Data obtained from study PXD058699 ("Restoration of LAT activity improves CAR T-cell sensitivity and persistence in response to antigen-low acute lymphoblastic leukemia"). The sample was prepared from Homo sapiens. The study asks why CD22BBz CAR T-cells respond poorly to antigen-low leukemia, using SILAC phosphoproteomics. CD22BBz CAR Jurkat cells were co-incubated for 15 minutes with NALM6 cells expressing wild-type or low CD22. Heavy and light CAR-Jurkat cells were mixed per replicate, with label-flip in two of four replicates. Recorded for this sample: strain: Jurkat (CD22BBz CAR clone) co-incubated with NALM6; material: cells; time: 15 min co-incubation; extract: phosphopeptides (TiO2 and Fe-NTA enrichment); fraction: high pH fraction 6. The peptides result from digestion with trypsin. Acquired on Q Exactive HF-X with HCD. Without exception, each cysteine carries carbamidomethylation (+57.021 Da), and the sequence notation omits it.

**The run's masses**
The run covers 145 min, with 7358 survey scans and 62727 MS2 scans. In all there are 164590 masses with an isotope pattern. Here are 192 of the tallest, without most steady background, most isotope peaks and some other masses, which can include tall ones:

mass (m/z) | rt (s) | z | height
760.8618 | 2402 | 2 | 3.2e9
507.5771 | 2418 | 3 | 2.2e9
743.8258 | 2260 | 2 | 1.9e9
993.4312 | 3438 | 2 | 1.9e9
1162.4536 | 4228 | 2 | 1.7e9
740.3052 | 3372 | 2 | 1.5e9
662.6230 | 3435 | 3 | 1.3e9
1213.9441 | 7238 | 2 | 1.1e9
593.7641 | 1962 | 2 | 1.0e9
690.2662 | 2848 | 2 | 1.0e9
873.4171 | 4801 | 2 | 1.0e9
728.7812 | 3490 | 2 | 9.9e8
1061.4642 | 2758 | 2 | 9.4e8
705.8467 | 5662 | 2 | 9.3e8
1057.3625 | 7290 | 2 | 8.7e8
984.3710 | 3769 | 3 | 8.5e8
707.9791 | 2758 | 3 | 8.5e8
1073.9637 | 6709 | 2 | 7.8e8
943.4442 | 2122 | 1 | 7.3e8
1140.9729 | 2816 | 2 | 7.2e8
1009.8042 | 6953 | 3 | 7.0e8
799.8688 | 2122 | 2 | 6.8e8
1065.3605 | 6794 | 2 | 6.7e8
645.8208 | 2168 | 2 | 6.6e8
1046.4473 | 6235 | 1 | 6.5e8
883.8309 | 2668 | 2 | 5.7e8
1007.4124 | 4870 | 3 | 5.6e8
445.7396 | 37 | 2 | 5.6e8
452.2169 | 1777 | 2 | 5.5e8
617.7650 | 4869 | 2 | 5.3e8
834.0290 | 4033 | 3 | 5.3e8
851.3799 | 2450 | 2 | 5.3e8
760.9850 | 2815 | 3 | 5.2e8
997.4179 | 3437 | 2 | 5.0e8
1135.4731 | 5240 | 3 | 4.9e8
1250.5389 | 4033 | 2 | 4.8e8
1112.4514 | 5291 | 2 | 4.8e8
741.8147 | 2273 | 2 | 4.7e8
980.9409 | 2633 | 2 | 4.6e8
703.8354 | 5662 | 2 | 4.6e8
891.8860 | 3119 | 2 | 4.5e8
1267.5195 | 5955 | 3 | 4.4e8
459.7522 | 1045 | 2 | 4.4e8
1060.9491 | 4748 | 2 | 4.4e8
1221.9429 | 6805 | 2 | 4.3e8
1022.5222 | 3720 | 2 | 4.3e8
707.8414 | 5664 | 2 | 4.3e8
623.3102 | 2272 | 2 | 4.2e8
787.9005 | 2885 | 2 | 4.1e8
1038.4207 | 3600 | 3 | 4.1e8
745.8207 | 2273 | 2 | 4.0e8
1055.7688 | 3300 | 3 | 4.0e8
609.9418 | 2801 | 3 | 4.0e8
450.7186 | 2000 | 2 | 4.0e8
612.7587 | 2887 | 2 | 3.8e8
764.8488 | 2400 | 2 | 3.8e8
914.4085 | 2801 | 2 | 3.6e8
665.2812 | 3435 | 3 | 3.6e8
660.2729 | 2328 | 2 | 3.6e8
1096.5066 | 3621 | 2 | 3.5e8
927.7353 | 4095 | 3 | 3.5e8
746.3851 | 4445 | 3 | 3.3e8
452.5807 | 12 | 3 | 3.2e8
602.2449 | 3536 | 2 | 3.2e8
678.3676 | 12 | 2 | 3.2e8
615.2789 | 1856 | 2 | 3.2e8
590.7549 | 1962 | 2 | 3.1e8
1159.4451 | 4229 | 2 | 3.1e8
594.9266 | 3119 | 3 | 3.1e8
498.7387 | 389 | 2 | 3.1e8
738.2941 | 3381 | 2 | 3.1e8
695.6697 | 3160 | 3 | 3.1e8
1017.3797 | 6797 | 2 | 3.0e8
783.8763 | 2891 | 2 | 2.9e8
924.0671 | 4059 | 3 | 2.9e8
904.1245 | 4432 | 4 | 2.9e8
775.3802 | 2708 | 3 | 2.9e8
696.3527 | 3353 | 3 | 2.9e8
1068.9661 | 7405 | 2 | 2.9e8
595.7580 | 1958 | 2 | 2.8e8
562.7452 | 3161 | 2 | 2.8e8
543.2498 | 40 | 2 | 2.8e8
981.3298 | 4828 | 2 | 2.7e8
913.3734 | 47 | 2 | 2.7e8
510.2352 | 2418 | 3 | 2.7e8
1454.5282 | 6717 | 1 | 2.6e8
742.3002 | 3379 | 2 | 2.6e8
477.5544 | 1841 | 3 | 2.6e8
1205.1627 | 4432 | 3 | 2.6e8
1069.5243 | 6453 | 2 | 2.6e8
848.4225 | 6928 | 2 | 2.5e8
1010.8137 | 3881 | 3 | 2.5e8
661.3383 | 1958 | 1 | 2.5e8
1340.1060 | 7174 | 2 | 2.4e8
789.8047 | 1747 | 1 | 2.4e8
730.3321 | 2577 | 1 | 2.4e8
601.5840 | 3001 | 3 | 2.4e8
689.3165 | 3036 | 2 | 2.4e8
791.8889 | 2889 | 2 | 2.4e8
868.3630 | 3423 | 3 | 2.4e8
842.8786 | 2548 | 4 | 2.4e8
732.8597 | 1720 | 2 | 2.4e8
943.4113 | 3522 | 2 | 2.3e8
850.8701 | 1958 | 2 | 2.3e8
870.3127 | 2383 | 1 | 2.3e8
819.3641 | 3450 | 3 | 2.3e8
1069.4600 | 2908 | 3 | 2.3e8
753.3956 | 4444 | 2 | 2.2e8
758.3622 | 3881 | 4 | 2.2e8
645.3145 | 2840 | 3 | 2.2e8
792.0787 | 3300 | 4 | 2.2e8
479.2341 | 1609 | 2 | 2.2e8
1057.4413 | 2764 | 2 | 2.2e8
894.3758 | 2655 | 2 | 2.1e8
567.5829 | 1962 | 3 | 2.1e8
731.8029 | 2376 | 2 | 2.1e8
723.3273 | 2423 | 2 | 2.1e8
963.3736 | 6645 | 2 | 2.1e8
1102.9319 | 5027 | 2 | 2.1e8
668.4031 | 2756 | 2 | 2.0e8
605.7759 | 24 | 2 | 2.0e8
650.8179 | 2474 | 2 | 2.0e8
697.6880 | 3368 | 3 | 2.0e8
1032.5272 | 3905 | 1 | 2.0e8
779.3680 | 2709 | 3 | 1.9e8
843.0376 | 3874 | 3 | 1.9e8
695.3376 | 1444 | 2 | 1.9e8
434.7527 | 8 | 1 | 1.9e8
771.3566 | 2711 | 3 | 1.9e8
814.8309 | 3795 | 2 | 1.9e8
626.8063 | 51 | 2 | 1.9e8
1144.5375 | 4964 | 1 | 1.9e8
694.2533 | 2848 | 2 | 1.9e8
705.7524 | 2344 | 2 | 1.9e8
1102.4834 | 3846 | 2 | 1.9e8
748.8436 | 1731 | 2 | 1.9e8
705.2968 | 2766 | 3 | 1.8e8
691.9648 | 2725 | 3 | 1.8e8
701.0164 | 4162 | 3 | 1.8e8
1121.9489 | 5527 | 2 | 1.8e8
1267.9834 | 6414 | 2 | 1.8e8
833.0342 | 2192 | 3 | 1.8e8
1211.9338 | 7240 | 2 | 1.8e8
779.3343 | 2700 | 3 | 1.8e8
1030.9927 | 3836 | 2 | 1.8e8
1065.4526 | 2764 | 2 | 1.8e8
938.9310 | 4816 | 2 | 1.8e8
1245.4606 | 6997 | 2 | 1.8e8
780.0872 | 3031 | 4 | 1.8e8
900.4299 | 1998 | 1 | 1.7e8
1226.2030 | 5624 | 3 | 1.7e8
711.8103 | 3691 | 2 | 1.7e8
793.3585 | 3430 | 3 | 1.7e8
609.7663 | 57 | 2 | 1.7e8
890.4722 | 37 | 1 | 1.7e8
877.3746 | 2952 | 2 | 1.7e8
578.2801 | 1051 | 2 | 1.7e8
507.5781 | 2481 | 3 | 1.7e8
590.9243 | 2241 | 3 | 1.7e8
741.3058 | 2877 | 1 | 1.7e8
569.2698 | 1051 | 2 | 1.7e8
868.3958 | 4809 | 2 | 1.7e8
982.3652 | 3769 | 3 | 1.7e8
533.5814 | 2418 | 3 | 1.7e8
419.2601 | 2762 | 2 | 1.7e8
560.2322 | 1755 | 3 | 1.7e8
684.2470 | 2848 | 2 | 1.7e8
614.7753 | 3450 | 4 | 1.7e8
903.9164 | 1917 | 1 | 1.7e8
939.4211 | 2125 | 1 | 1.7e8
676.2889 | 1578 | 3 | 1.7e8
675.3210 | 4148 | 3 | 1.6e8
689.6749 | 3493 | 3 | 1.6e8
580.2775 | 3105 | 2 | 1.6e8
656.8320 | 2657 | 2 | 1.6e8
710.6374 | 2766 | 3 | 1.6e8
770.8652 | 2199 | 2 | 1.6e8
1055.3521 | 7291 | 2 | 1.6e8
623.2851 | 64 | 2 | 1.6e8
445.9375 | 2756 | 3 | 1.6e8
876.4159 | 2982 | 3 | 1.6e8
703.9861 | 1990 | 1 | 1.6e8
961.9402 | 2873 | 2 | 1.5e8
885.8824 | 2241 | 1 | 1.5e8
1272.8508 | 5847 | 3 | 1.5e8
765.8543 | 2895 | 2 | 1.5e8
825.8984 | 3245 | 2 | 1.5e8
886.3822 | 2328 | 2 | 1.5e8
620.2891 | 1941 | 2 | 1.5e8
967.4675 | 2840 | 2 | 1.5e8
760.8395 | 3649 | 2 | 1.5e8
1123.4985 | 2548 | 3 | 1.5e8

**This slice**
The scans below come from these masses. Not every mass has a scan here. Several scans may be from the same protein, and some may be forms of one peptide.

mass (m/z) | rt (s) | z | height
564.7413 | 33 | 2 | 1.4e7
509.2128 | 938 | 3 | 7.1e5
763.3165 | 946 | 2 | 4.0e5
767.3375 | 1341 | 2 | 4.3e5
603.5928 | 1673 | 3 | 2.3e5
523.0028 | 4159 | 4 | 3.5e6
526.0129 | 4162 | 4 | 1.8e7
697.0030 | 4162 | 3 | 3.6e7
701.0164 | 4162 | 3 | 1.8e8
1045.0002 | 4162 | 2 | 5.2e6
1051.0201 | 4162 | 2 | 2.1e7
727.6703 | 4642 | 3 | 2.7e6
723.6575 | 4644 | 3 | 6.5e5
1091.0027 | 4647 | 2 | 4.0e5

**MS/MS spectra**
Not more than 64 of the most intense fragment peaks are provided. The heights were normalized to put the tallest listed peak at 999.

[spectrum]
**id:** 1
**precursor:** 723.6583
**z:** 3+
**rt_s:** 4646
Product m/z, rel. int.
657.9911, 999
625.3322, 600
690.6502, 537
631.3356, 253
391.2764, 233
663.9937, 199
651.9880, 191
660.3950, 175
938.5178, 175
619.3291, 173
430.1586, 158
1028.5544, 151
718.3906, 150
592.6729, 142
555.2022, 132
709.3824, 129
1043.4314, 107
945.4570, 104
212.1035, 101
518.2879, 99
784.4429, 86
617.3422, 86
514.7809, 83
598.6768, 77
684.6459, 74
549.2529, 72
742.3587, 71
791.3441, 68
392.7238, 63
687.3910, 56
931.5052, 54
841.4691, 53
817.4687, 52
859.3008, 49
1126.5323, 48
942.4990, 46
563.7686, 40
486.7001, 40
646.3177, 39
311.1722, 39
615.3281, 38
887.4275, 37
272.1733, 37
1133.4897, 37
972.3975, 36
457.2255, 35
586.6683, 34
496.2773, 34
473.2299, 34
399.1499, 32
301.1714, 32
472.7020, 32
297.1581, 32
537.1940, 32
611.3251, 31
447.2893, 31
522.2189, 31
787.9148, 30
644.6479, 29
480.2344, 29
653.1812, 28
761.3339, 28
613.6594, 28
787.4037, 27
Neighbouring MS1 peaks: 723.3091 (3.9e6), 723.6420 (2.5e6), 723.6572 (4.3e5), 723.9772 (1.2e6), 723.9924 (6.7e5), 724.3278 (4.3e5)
Sequence: ARHDS[Phospho]PDLAPNVTYS[Phospho]LPR
Estimated probability: 90%
Competing matches: ARHDS[Phospho]PDLAPNVT[Phospho]YSLPR 10%
The doubt is over which residue is modified.
From: BUD13 homolog (BUD13, Q9BRD0)
Ions assigned (best match): 272.1733 = y2, 311.1722 = int(PNV), 430.1586 = b7^2, 473.2299 = b9-H3PO4^2, 480.2344 = b4, 486.7001 = b8^2, 514.7809 = y9-H3PO4^2, 522.2189 = b9^2, 549.2529 = b5-H3PO4, 563.7686 = y9^2, 617.3422 = y5-H3PO4, 718.3906 = y6-H3PO4, 761.3339 = b7-H3PO4, 859.3008 = b7, 931.5052 = y8-H3PO4, 945.4570 = b9-H3PO4, 972.3975 = b8, 1028.5544 = y9-H3PO4, 1043.4314 = b9, 1126.5323 = y9

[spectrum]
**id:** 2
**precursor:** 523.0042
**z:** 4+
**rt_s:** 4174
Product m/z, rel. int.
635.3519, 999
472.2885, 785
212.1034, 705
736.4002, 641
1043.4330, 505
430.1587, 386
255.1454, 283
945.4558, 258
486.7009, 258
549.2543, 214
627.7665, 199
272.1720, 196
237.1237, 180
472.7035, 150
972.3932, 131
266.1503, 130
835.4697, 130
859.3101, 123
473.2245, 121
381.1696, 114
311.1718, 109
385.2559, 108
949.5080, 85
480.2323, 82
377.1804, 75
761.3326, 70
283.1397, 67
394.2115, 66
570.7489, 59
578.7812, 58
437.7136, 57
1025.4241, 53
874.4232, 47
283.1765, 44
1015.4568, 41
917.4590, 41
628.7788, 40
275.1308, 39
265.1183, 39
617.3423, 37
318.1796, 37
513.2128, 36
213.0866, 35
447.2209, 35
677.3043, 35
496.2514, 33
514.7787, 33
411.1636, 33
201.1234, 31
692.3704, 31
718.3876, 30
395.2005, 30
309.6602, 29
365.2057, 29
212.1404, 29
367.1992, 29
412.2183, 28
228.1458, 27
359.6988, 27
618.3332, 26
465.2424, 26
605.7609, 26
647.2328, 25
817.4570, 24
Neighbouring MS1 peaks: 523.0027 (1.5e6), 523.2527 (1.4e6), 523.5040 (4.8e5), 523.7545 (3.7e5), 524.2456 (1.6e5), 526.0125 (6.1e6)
Relative to scan 1, this peptide measures about 79.97 Da lighter. Recurring here: scan 1's b4, b7, b7^2, b8, b8^2, b9 and y2.
Sequence: ARHDS[Phospho]PDLAPNVTYSLPR
Estimated probability: 99%
Competing matches: none in contention
From: BUD13 homolog (BUD13, Q9BRD0)
Ions assigned: 201.1234 = int(VT), 212.1034 = int(PN), 213.0866 = int(PD), 228.1458 = b2, 237.1237 = int(TY-CO), 255.1454 = y2-NH3, 265.1183 = int(TY), 272.1720 = y2, 275.1308 = b5-H3PO4^2, 283.1397 = int(APN), 311.1718 = int(PNV), 318.1796 = y5^2, 359.6988 = y6-H2O^2, 365.2057 = b3, 381.1696 = b7-H3PO4^2, 385.2559 = y3, 412.2183 = int(PNVT), 430.1587 = b7^2, 437.7136 = b8-H3PO4^2, 472.2885 = y4, 480.2323 = b4, 486.7009 = b8^2, 513.2128 = b9-H2O^2, 514.7787 = y9-H2O^2, 549.2543 = b5-H3PO4, 570.7489 = b10^2, 578.7812 = b11-H3PO4^2, 617.3423 = y5-H2O, 627.7665 = b11^2, 635.3519 = y5, 647.2328 = b5, 677.3043 = b12^2, 718.3876 = y6-H2O, 736.4002 = y6, 761.3326 = b7-H3PO4, 817.4570 = y7-H2O, 835.4697 = y7, 859.3101 = b7, 874.4232 = b8-H3PO4, 945.4558 = b9-H3PO4, 949.5080 = y8, 972.3932 = b8, 1025.4241 = b9-H2O, 1043.4330 = b9

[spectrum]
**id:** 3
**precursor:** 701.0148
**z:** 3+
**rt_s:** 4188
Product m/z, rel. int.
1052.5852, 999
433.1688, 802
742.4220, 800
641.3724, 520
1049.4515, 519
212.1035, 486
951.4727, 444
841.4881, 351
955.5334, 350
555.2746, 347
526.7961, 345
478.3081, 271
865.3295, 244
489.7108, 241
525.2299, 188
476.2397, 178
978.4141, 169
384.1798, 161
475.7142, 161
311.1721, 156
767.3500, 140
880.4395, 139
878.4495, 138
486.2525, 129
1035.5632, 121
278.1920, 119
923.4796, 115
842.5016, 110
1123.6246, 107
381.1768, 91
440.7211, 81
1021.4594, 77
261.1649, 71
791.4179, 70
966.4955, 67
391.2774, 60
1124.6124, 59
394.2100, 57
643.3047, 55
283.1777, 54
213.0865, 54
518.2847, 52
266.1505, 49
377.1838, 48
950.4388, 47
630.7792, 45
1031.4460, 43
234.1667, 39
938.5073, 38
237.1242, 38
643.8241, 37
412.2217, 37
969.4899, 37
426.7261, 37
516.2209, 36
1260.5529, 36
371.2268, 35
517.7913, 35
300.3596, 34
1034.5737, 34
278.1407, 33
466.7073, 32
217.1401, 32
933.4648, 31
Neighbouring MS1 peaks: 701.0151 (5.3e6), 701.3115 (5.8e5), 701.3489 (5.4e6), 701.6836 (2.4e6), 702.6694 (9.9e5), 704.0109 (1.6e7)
Sequence: AR[Label:13C(6)]HDS[Phospho]PDLAPNVTYSLPR[Label:13C(6)]
Estimated probability: 99%
Competing matches: none in contention
From: BUD13 homolog (BUD13, Q9BRD0)
Ions assigned: 212.1035 = int(PN), 213.0865 = int(PD), 217.1401 = b2-NH3, 234.1667 = b2, 261.1649 = y2-NH3, 278.1407 = b5-H3PO4^2, 278.1920 = y2, 311.1721 = int(PNV), 371.2268 = b3, 384.1798 = b7-H3PO4^2, 391.2774 = y3, 412.2217 = int(PNVT), 433.1688 = b7^2, 440.7211 = b8-H3PO4^2, 476.2397 = b9-H3PO4^2, 478.3081 = y4, 486.2525 = b4, 489.7108 = b8^2, 516.2209 = b9-H2O^2, 517.7913 = y9-H2O^2, 518.2847 = y9-NH3^2, 525.2299 = b9^2, 526.7961 = y9^2, 555.2746 = b5-H3PO4, 630.7792 = b11^2, 641.3724 = y5, 742.4220 = y6, 767.3500 = b7-H3PO4, 841.4881 = y7, 865.3295 = b7, 880.4395 = b8-H3PO4, 938.5073 = y8-NH3, 951.4727 = b9-H3PO4, 955.5334 = y8, 978.4141 = b8, 1021.4594 = a9, 1031.4460 = b9-H2O, 1034.5737 = y9-H2O, 1035.5632 = y9-NH3, 1049.4515 = b9, 1052.5852 = y9, 1123.6246 = y10, 1260.5529 = b11

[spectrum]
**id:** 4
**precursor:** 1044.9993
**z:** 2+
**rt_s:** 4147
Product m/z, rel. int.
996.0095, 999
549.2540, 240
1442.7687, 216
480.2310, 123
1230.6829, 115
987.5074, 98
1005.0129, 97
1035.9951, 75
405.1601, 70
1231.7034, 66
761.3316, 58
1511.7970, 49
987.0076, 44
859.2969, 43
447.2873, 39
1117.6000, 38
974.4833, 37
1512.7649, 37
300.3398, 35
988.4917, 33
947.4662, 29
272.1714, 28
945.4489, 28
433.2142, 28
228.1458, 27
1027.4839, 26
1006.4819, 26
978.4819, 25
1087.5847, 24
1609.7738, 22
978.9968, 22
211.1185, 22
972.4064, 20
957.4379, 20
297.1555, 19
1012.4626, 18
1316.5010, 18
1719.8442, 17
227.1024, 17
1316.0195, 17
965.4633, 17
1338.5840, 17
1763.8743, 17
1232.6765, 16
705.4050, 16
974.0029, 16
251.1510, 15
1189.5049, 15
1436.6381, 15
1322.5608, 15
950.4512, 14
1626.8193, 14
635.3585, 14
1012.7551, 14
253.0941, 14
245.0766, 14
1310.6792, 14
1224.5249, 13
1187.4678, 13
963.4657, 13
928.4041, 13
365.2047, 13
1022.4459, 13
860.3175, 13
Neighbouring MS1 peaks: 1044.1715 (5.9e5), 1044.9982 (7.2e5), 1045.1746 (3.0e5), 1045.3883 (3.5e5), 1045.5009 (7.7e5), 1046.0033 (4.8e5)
The same neutral mass as scan 2, in a different charge state and at about the same time. The peaks in common include that scan's b2, b3, b4, b8, y2 and y5.
Sequence: ARHDS[Phospho]PDLAPNVTYSLPR
Estimated probability: 99%
Competing matches: none in contention
From: BUD13 homolog (BUD13, Q9BRD0)
Ions assigned: 211.1185 = b2-NH3, 228.1458 = b2, 253.0941 = int(HD), 272.1714 = y2, 365.2047 = b3, 480.2310 = b4, 549.2540 = b5-H3PO4, 635.3585 = y5, 761.3316 = b7-H3PO4, 945.4489 = b9-H3PO4, 972.4064 = b8, 996.0095 = parent-H3PO4^2, 1035.9951 = parent-H2O^2, 1117.6000 = y10, 1230.6829 = y11, 1436.6381 = b13-H2O, 1442.7687 = y13, 1511.7970 = y14-H3PO4, 1609.7738 = y14, 1626.8193 = y15-H3PO4, 1719.8442 = b16-H3PO4, 1763.8743 = y16-H3PO4

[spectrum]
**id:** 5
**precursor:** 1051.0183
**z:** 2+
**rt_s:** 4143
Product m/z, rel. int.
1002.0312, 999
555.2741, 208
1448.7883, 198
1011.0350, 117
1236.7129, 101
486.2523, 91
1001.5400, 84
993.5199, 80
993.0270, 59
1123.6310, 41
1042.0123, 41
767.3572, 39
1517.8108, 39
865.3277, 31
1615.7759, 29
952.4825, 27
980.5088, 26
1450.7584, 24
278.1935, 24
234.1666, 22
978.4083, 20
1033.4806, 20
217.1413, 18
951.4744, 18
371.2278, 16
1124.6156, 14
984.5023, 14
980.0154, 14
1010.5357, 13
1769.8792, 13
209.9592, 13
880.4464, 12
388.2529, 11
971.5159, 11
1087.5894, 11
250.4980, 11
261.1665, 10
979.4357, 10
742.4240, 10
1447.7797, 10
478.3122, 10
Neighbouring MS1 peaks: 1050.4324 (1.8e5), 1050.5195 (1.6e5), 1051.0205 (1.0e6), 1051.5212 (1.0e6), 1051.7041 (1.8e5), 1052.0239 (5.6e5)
Same neutral mass as scan 3, at another charge. Shared peaks include scan 3's b3, b4, b7, b8, y2, y4, y6 and y10.
Sequence: AR[Label:13C(6)]HDS[Phospho]PDLAPNVTYSLPR[Label:13C(6)]
Estimated probability: 99%
Competing matches: none in contention
From: BUD13 homolog (BUD13, Q9BRD0)
Ions assigned: 217.1413 = b2-NH3, 234.1666 = b2, 261.1665 = y2-NH3, 278.1935 = y2, 371.2278 = b3, 478.3122 = y4, 486.2523 = b4, 555.2741 = b5-H3PO4, 742.4240 = y6, 767.3572 = b7-H3PO4, 865.3277 = b7, 880.4464 = b8-H3PO4, 951.4744 = b9-H3PO4, 978.4083 = b8, 1002.0312 = parent-H3PO4^2, 1042.0123 = parent-H2O^2, 1123.6310 = y10, 1236.7129 = y11, 1448.7883 = y13, 1517.8108 = y14-H3PO4, 1615.7759 = y14, 1769.8792 = y16-H3PO4

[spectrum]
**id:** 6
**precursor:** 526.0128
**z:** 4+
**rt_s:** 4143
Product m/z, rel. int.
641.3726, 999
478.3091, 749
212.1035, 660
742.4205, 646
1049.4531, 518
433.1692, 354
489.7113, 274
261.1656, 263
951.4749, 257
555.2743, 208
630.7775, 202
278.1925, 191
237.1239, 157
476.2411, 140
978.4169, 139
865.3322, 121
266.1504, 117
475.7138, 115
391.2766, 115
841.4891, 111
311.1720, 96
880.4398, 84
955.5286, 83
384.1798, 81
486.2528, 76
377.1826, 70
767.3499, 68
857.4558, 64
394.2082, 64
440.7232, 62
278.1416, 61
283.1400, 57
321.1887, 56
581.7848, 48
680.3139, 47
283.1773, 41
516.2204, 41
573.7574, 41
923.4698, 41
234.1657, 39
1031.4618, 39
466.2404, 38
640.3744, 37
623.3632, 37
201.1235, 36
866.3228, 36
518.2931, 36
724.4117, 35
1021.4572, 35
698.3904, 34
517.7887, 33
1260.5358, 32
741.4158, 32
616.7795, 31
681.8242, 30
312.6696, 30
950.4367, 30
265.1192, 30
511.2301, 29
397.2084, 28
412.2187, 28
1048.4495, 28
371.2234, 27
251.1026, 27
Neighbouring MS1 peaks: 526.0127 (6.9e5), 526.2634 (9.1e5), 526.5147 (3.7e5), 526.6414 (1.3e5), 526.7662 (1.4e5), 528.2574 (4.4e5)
The same neutral mass as scan 5, in a different charge state and at about the same time. Shared peaks include that scan's b2, b3, b4, b7, b8, y2, y4 and y6.
Sequence: AR[Label:13C(6)]HDS[Phospho]PDLAPNVTYSLPR[Label:13C(6)]
Estimated probability: 99%
Competing matches: none in contention
From: BUD13 homolog (BUD13, Q9BRD0)
Ions assigned: 201.1235 = int(VT), 212.1035 = int(PN), 234.1657 = b2, 237.1239 = int(TY-CO), 251.1026 = int(YS), 261.1656 = y2-NH3, 265.1192 = int(TY), 278.1416 = b5-H3PO4^2, 278.1925 = y2, 283.1400 = int(APN), 311.1720 = int(PNV), 321.1887 = y5^2, 371.2234 = b3, 384.1798 = b7-H3PO4^2, 391.2766 = y3, 397.2084 = int(PDLA), 412.2187 = int(PNVT), 433.1692 = b7^2, 440.7232 = b8-H3PO4^2, 476.2411 = b9-H3PO4^2, 478.3091 = y4, 486.2528 = b4, 489.7113 = b8^2, 516.2204 = b9-H2O^2, 517.7887 = y9-H2O^2, 518.2931 = y9-H2O^2 isotope, 555.2743 = b5-H3PO4, 573.7574 = b10^2, 581.7848 = b11-H3PO4^2, 623.3632 = y5-H2O, 630.7775 = b11^2, 641.3726 = y5, 680.3139 = b12^2, 724.4117 = y6-H2O, 742.4205 = y6, 767.3499 = b7-H3PO4, 841.4891 = y7, 865.3322 = b7, 880.4398 = b8-H3PO4, 951.4749 = b9-H3PO4, 955.5286 = y8, 978.4169 = b8, 1021.4572 = a9, 1049.4531 = b9

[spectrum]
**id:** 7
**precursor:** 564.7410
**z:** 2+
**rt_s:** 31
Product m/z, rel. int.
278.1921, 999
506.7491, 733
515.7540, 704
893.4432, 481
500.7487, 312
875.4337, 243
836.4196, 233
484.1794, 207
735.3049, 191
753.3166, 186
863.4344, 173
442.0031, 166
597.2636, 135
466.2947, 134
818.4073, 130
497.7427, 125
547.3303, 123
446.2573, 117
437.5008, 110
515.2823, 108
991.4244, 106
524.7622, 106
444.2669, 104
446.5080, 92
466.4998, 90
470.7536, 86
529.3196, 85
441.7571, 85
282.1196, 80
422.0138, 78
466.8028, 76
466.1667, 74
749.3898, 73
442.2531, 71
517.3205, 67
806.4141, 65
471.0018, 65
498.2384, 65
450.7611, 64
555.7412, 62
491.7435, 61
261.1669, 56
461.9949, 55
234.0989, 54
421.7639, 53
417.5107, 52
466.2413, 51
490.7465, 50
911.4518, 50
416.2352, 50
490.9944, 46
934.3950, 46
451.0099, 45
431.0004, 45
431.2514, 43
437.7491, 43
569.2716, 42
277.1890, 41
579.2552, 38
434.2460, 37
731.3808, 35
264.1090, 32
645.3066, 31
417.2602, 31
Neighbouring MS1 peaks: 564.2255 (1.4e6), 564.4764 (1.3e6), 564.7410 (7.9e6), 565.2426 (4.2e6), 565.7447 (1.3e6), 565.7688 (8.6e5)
Sequence: HGSSDISS[Phospho]PR[Label:13C(6)]
Estimated probability: 95%
Competing matches: none in contention
From: BUD13 homolog (BUD13, Q9BRD0)
Ions assigned: 261.1669 = y2-NH3, 264.1090 = b3-H2O, 278.1921 = y2, 282.1196 = b3, 434.2460 = y4-H3PO4, 466.1667 = b5-H2O, 484.1794 = b5, 515.7540 = parent-H3PO4^2, 547.3303 = y5-H3PO4, 555.7412 = parent-H2O^2, 569.2716 = a6, 579.2552 = b6-H2O, 597.2636 = b6, 645.3066 = y5, 749.3898 = y7-H3PO4, 753.3166 = b8-H3PO4, 836.4196 = y8-H3PO4, 893.4432 = y9-H3PO4, 934.3950 = y8, 991.4244 = y9

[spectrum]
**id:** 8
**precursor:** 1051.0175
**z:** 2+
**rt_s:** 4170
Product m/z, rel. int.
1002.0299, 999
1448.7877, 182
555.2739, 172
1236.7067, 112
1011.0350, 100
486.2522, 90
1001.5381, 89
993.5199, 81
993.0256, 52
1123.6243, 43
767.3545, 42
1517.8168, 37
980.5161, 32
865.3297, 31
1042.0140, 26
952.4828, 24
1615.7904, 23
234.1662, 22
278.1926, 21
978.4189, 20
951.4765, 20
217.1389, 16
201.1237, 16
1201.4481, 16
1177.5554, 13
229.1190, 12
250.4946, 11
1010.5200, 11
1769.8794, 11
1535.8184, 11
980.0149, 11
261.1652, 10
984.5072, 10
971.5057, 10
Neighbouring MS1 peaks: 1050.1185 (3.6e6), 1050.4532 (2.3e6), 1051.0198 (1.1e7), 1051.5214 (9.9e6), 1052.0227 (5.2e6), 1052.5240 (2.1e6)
The same precursor as scan 5 and at about the same time. Recurring here: that scan's b4, b7, b8, y2, y10, y11, y13 and y14.
Sequence: AR[Label:13C(6)]HDS[Phospho]PDLAPNVTYSLPR[Label:13C(6)]
Estimated probability: 90%
Competing matches: none in contention
From: BUD13 homolog (BUD13, Q9BRD0)
Ions assigned: 201.1237 = int(VT), 217.1389 = b2-NH3, 229.1190 = int(DL), 234.1662 = b2, 261.1652 = y2-NH3, 278.1926 = y2, 486.2522 = b4, 555.2739 = b5-H3PO4, 767.3545 = b7-H3PO4, 865.3297 = b7, 951.4765 = b9-H3PO4, 952.4828 = b9-H3PO4 isotope, 978.4189 = b8, 1002.0299 = parent-H3PO4^2, 1042.0140 = parent-H2O^2, 1123.6243 = y10, 1236.7067 = y11, 1448.7877 = y13, 1517.8168 = y14-H3PO4, 1615.7904 = y14

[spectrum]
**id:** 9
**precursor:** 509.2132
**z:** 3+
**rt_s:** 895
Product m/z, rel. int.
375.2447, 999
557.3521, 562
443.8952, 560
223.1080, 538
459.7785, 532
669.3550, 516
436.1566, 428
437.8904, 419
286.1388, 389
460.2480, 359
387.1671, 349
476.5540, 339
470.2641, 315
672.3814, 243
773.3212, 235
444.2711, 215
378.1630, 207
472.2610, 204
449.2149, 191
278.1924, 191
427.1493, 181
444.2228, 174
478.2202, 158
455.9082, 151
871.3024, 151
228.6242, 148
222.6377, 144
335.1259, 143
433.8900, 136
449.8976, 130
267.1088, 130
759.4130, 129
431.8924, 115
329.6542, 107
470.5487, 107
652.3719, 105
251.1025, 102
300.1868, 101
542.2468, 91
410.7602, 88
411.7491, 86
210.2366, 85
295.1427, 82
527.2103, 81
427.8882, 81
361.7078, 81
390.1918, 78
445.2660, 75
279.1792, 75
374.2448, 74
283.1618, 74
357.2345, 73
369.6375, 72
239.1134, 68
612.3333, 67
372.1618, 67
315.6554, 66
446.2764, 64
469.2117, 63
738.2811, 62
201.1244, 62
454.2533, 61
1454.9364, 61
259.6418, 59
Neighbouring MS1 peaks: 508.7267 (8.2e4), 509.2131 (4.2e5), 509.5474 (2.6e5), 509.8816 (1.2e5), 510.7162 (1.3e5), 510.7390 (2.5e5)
Sequence: HR[Label:13C(6)]SS[Phospho]DSDLS[Phospho]PPR[Label:13C(6)]
Estimated probability: 60%
Competing matches: HR[Label:13C(6)]S[Phospho]SDSDLS[Phospho]PPR[Label:13C(6)] 35%
The doubt is over which residue is modified.
From: BUD13 homolog (BUD13, Q9BRD0)
Ions assigned (best match): 222.6377 = y4-H3PO4^2, 228.6242 = b4-H3PO4^2, 278.1924 = y2, 279.1792 = y5-H3PO4^2, 283.1618 = b2-NH3, 286.1388 = b5-H3PO4^2, 300.1868 = b2, 329.6542 = b6-H3PO4^2, 335.1259 = b5^2, 357.2345 = y3-H2O, 369.6375 = b6-H2O^2, 375.2447 = y3, 387.1671 = b7-H3PO4^2, 427.1493 = b7-H2O^2, 436.1566 = b7^2, 444.2711 = y4-H3PO4, 476.5540 = parent-H3PO4^3, 527.2103 = b9-H3PO4^2, 542.2468 = y4, 557.3521 = y5-H3PO4, 672.3814 = y6-H3PO4, 759.4130 = y7-H3PO4, 773.3212 = b7-H3PO4, 871.3024 = b7

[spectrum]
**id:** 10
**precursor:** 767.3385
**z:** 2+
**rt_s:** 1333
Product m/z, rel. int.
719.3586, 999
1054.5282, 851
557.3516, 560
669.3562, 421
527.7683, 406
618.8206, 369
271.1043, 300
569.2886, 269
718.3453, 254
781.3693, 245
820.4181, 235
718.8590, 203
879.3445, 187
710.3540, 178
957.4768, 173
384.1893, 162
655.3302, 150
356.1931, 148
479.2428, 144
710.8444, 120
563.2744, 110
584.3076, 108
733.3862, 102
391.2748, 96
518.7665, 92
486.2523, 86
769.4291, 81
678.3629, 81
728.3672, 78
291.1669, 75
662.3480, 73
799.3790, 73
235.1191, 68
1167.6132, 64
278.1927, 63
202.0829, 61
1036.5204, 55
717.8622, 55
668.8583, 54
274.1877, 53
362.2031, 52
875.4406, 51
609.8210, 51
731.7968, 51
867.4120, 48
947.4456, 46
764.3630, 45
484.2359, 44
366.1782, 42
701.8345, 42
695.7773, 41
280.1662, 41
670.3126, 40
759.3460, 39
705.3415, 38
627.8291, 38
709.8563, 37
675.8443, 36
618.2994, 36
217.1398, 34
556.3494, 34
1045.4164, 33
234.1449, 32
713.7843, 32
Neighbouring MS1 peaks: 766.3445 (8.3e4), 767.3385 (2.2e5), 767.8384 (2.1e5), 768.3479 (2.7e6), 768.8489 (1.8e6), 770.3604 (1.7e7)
Sequence: AR[Label:13C(6)]HDT[Phospho]PDPS[Phospho]PLR[Label:13C(6)]
Estimated probability: 75%
Competing matches: none in contention
From: BUD13 homolog (BUD13, Q9BRD0), if the peptide is right
Ions assigned: 217.1398 = b2-NH3, 391.2748 = y3, 486.2523 = b4, 557.3516 = y5-H3PO4, 569.2886 = b5-H3PO4, 655.3302 = y5, 718.3453 = parent-H3PO4^2, 769.4291 = y7-H3PO4, 781.3693 = b7-H3PO4, 867.4120 = y7, 879.3445 = b7, 1045.4164 = b9-H3PO4

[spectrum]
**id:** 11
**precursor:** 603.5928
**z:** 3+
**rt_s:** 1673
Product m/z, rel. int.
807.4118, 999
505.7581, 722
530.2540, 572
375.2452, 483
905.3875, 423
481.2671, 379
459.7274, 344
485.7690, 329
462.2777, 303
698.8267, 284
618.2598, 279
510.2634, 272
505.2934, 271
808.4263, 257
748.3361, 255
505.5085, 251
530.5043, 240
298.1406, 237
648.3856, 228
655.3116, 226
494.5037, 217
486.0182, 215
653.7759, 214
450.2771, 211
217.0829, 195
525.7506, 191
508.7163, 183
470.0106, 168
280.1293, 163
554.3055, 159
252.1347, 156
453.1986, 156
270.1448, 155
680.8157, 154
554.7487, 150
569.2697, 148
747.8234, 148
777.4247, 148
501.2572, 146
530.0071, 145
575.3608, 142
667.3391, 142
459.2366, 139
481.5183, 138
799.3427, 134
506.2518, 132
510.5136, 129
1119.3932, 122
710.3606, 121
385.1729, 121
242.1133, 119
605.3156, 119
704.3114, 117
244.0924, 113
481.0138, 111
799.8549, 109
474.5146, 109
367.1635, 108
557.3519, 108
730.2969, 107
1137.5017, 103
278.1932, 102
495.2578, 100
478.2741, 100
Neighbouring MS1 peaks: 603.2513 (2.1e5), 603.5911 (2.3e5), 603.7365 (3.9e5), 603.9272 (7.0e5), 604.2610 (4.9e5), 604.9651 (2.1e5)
Sequence: QS[Phospho]PGHQDSDSDLSPPR[Label:13C(6)]
Estimated probability: 50%
Competing matches: QSPGHQDS[Phospho]DSDLSPPR[Label:13C(6)] 30%
The doubt is over which residue is modified.
From: BUD13 homolog (BUD13, Q9BRD0), if the peptide is right
Ions assigned (best match): 278.1932 = y2, 375.2452 = y3, 462.2777 = y4, 557.3519 = y5-H2O, 575.3608 = y5, 777.4247 = y7, 1119.3932 = b10

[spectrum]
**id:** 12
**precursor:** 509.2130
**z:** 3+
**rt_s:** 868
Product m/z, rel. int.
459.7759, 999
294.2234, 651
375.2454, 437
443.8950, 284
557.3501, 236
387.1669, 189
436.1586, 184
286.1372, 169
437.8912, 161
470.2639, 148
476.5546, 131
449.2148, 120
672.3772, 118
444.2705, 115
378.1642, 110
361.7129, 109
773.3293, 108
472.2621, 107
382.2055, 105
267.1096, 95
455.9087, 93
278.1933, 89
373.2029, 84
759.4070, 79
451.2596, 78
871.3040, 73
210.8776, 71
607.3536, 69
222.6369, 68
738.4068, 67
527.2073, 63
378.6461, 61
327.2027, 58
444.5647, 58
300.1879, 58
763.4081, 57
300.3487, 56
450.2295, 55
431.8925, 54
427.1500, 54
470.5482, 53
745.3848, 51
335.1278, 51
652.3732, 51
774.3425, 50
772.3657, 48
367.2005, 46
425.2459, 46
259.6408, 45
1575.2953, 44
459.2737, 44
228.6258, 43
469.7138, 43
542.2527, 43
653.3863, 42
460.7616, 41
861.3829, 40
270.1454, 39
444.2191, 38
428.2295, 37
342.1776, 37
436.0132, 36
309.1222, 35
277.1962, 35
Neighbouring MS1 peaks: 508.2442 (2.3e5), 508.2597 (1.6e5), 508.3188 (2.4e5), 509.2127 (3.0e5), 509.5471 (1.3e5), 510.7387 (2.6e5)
Sequence: HR[Label:13C(6)]SS[Phospho]DSDLS[Phospho]PPR[Label:13C(6)]
Estimated probability: 60%
Competing matches: HR[Label:13C(6)]S[Phospho]SDSDLS[Phospho]PPR[Label:13C(6)] 35%
The doubt is over which residue is modified.
From: BUD13 homolog (BUD13, Q9BRD0)
Ions assigned (best match): 222.6369 = y4-H3PO4^2, 228.6258 = b4-H3PO4^2, 278.1933 = y2, 286.1372 = b5-H3PO4^2, 300.1879 = b2, 335.1278 = b5^2, 375.2454 = y3, 378.6461 = b6^2, 387.1669 = b7-H3PO4^2, 427.1500 = b7-H2O^2, 436.1586 = b7^2, 444.2705 = y4-H3PO4, 476.5546 = parent-H3PO4^3, 527.2073 = b9-H3PO4^2, 542.2527 = y4, 557.3501 = y5-H3PO4, 672.3772 = y6-H3PO4, 759.4070 = y7-H3PO4, 773.3293 = b7-H3PO4, 871.3040 = b7

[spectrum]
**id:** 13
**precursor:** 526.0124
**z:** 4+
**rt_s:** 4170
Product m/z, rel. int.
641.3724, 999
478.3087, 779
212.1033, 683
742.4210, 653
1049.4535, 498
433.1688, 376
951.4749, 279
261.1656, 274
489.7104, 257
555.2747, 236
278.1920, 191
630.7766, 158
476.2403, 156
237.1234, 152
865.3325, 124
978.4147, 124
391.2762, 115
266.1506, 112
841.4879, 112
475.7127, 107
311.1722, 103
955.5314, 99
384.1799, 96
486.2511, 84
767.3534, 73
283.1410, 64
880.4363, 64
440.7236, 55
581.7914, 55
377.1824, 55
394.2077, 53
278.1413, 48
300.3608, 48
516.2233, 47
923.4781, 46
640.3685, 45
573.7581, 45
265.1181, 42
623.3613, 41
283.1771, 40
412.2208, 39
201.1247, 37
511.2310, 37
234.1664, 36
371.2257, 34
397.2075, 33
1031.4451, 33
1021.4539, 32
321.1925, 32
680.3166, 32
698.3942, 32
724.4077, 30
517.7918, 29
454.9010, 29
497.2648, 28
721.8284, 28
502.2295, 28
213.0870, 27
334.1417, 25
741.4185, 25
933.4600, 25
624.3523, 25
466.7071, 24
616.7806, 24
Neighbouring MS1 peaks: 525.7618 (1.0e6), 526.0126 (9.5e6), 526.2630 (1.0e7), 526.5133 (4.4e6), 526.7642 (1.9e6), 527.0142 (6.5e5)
The same neutral mass as scan 8, at another charge and at about the same time. Shared peaks include that scan's b2, b4, b7, b8 and y2.
Sequence: AR[Label:13C(6)]HDS[Phospho]PDLAPNVTYSLPR[Label:13C(6)]
Estimated probability: 99%
Competing matches: none in contention
From: BUD13 homolog (BUD13, Q9BRD0)
Ions assigned: 201.1247 = int(VT), 212.1033 = int(PN), 213.0870 = int(PD), 234.1664 = b2, 237.1234 = int(TY-CO), 261.1656 = y2-NH3, 265.1181 = int(TY), 278.1413 = b5-H3PO4^2, 278.1920 = y2, 283.1410 = int(APN), 311.1722 = int(PNV), 321.1925 = y5^2, 371.2257 = b3, 384.1799 = b7-H3PO4^2, 391.2762 = y3, 397.2075 = int(PDLA), 412.2208 = int(PNVT), 433.1688 = b7^2, 440.7236 = b8-H3PO4^2, 476.2403 = b9-H3PO4^2, 478.3087 = y4, 486.2511 = b4, 489.7104 = b8^2, 516.2233 = b9-H2O^2, 517.7918 = y9-H2O^2, 555.2747 = b5-H3PO4, 573.7581 = b10^2, 581.7914 = b11-H3PO4^2, 623.3613 = y5-H2O, 630.7766 = b11^2, 641.3724 = y5, 680.3166 = b12^2, 721.8284 = b13-H2O^2, 724.4077 = y6-H2O, 742.4210 = y6, 767.3534 = b7-H3PO4, 841.4879 = y7, 865.3325 = b7, 880.4363 = b8-H3PO4, 951.4749 = b9-H3PO4, 955.5314 = y8, 978.4147 = b8, 1021.4539 = a9, 1031.4451 = b9-H2O, 1049.4535 = b9

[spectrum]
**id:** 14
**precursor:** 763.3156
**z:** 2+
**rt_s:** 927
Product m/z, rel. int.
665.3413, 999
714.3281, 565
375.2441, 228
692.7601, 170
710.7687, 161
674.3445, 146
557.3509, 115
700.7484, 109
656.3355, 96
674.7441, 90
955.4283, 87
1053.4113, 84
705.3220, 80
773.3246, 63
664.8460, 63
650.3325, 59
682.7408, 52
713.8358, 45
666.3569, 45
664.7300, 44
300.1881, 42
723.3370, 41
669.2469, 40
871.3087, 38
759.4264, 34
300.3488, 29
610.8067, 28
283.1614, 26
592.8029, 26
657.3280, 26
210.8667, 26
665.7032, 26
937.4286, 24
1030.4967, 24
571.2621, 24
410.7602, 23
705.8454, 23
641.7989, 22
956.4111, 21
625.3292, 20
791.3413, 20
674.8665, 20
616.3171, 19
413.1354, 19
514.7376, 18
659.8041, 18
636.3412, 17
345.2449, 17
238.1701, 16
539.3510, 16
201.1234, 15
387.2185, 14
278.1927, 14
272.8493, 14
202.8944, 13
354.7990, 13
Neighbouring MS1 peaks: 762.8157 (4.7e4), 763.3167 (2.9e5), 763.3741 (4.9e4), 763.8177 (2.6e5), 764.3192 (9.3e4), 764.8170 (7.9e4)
Sequence: HR[Label:13C(6)]SS[Phospho]DSDLS[Phospho]PPR[Label:13C(6)]
Estimated probability: 75%
Competing matches: HR[Label:13C(6)]S[Phospho]SDSDLS[Phospho]PPR[Label:13C(6)] 20%
The doubt is over which residue is modified.
From: BUD13 homolog (BUD13, Q9BRD0)
Ions assigned (best match): 278.1927 = y2, 283.1614 = b2-NH3, 300.1881 = b2, 375.2441 = y3, 387.2185 = b3, 557.3509 = y5-H3PO4, 571.2621 = b5-H3PO4, 664.7300 = b11-NH3^2, 669.2469 = b5, 714.3281 = parent-H3PO4^2, 773.3246 = b7-H3PO4, 871.3087 = b7, 1053.4113 = b9-H3PO4

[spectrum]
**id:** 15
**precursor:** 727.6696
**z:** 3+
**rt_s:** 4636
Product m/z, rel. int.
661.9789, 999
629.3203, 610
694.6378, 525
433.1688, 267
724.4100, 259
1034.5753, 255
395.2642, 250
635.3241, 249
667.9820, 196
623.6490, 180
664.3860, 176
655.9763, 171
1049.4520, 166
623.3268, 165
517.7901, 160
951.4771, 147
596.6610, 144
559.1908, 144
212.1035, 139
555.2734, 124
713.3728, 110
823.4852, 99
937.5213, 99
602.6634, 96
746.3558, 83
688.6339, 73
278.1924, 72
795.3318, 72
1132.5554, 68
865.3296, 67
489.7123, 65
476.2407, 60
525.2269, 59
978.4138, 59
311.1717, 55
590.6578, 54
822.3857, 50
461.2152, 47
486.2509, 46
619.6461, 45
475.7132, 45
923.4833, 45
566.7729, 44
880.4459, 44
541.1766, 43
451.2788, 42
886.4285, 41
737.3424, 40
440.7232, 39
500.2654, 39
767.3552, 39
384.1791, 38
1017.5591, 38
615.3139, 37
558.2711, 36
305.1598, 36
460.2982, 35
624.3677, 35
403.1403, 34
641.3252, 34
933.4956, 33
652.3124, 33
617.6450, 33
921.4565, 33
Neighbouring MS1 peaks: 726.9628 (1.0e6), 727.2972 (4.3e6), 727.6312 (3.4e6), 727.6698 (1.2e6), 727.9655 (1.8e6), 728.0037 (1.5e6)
Compared with scan 3, this peptide measures about 79.96 Da heavier. Shared peaks include scan 3's b4, b7, b7^2, b8, b8^2, b9, b9^2 and y2. Moved by the same mass, divided by the ion's charge: scan 3's y4 to 558.2711, y6 to 822.3857, y7 to 921.4565, y9 to 1132.5554, y9^2 to 566.7729.
Sequence: AR[Label:13C(6)]HDS[Phospho]PDLAPNVTYS[Phospho]LPR[Label:13C(6)]
Estimated probability: 95%
Competing matches: none in contention
From: BUD13 homolog (BUD13, Q9BRD0)
Ions assigned: 278.1924 = y2, 311.1717 = int(PNV), 384.1791 = b7-H3PO4^2, 433.1688 = b7^2, 440.7232 = b8-H3PO4^2, 460.2982 = y4-H3PO4, 476.2407 = b9-H3PO4^2, 486.2509 = b4, 489.7123 = b8^2, 517.7901 = y9-H3PO4^2, 525.2269 = b9^2, 555.2734 = b5-H3PO4, 558.2711 = y4, 566.7729 = y9^2, 724.4100 = y6-H3PO4, 767.3552 = b7-H3PO4, 822.3857 = y6, 823.4852 = y7-H3PO4, 865.3296 = b7, 880.4459 = b8-H3PO4, 921.4565 = y7, 937.5213 = y8-H3PO4, 951.4771 = b9-H3PO4, 978.4138 = b8, 1034.5753 = y9-H3PO4, 1049.4520 = b9, 1132.5554 = y9

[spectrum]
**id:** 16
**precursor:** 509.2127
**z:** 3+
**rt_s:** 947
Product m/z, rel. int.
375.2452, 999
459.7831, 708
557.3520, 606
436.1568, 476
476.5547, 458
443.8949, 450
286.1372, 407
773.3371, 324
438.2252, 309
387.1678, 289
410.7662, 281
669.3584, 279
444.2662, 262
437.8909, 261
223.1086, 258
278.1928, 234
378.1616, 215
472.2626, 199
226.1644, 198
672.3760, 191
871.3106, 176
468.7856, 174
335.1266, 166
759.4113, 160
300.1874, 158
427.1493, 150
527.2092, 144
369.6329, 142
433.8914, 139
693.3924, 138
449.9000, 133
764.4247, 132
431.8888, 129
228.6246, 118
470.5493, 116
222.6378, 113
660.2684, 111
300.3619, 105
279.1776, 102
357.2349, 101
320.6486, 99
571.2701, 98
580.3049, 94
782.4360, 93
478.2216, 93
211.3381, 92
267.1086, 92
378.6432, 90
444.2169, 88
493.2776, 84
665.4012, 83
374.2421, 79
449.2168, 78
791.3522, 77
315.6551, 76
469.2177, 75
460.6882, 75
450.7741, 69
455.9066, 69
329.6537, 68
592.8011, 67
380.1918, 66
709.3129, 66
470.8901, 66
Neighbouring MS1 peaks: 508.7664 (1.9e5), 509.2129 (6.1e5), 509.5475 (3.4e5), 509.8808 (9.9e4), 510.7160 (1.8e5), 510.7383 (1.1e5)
Sequence: HR[Label:13C(6)]SS[Phospho]DSDLS[Phospho]PPR[Label:13C(6)]
Estimated probability: 60%
Competing matches: HR[Label:13C(6)]S[Phospho]SDSDLS[Phospho]PPR[Label:13C(6)] 40%
The doubt is over which residue is modified.
From: BUD13 homolog (BUD13, Q9BRD0)
Ions assigned (best match): 222.6378 = y4-H3PO4^2, 228.6246 = b4-H3PO4^2, 278.1928 = y2, 279.1776 = y5-H3PO4^2, 286.1372 = b5-H3PO4^2, 300.1874 = b2, 329.6537 = b6-H3PO4^2, 335.1266 = b5^2, 357.2349 = y3-H2O, 375.2452 = y3, 378.6432 = b6^2, 387.1678 = b7-H3PO4^2, 427.1493 = b7-H2O^2, 436.1568 = b7^2, 444.2662 = y4-H3PO4, 476.5547 = parent-H3PO4^3, 527.2092 = b9-H3PO4^2, 557.3520 = y5-H3PO4, 571.2701 = b5-H3PO4, 672.3760 = y6-H3PO4, 759.4113 = y7-H3PO4, 871.3106 = b7

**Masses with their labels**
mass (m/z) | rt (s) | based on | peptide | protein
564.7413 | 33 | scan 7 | HGSSDISS[Phospho]PR[Label:13C(6)] | BUD13
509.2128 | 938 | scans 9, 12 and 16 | HR[Label:13C(6)]SS[Phospho]DSDLS[Phospho]PPR[Label:13C(6)] (site uncertain) | BUD13
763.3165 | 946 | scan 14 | HR[Label:13C(6)]SS[Phospho]DSDLS[Phospho]PPR[Label:13C(6)] (site uncertain) | BUD13
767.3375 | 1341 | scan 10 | AR[Label:13C(6)]HDT[Phospho]PDPS[Phospho]PLR[Label:13C(6)] (uncertain) | BUD13, if the peptide is right
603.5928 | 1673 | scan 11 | QS[Phospho]PGHQDSDSDLSPPR[Label:13C(6)] (uncertain) | BUD13, if the peptide is right
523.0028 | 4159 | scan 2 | ARHDS[Phospho]PDLAPNVTYSLPR | BUD13
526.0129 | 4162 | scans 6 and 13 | AR[Label:13C(6)]HDS[Phospho]PDLAPNVTYSLPR[Label:13C(6)] | BUD13
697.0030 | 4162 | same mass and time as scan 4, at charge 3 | ARHDS[Phospho]PDLAPNVTYSLPR | BUD13
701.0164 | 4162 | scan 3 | AR[Label:13C(6)]HDS[Phospho]PDLAPNVTYSLPR[Label:13C(6)] | BUD13
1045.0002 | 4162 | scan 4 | ARHDS[Phospho]PDLAPNVTYSLPR | BUD13
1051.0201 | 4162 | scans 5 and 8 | AR[Label:13C(6)]HDS[Phospho]PDLAPNVTYSLPR[Label:13C(6)] | BUD13
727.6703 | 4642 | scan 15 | AR[Label:13C(6)]HDS[Phospho]PDLAPNVTYS[Phospho]LPR[Label:13C(6)] | BUD13
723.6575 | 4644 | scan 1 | ARHDS[Phospho]PDLAPNVTYS[Phospho]LPR (site uncertain) | BUD13
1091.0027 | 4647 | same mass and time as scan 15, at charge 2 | AR[Label:13C(6)]HDS[Phospho]PDLAPNVTYS[Phospho]LPR[Label:13C(6)] | BUD13

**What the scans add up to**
- Scans 1, 2, 3, 4, 5, 6, 7, 8, 9, 12, 13, 14, 15 and 16: 3 peptides of BUD13 homolog (BUD13, Q9BRD0). These scans cover residues 233-242, 267-284 and 383-394 of its 619 residues. Scans 10 and 11 may belong here too.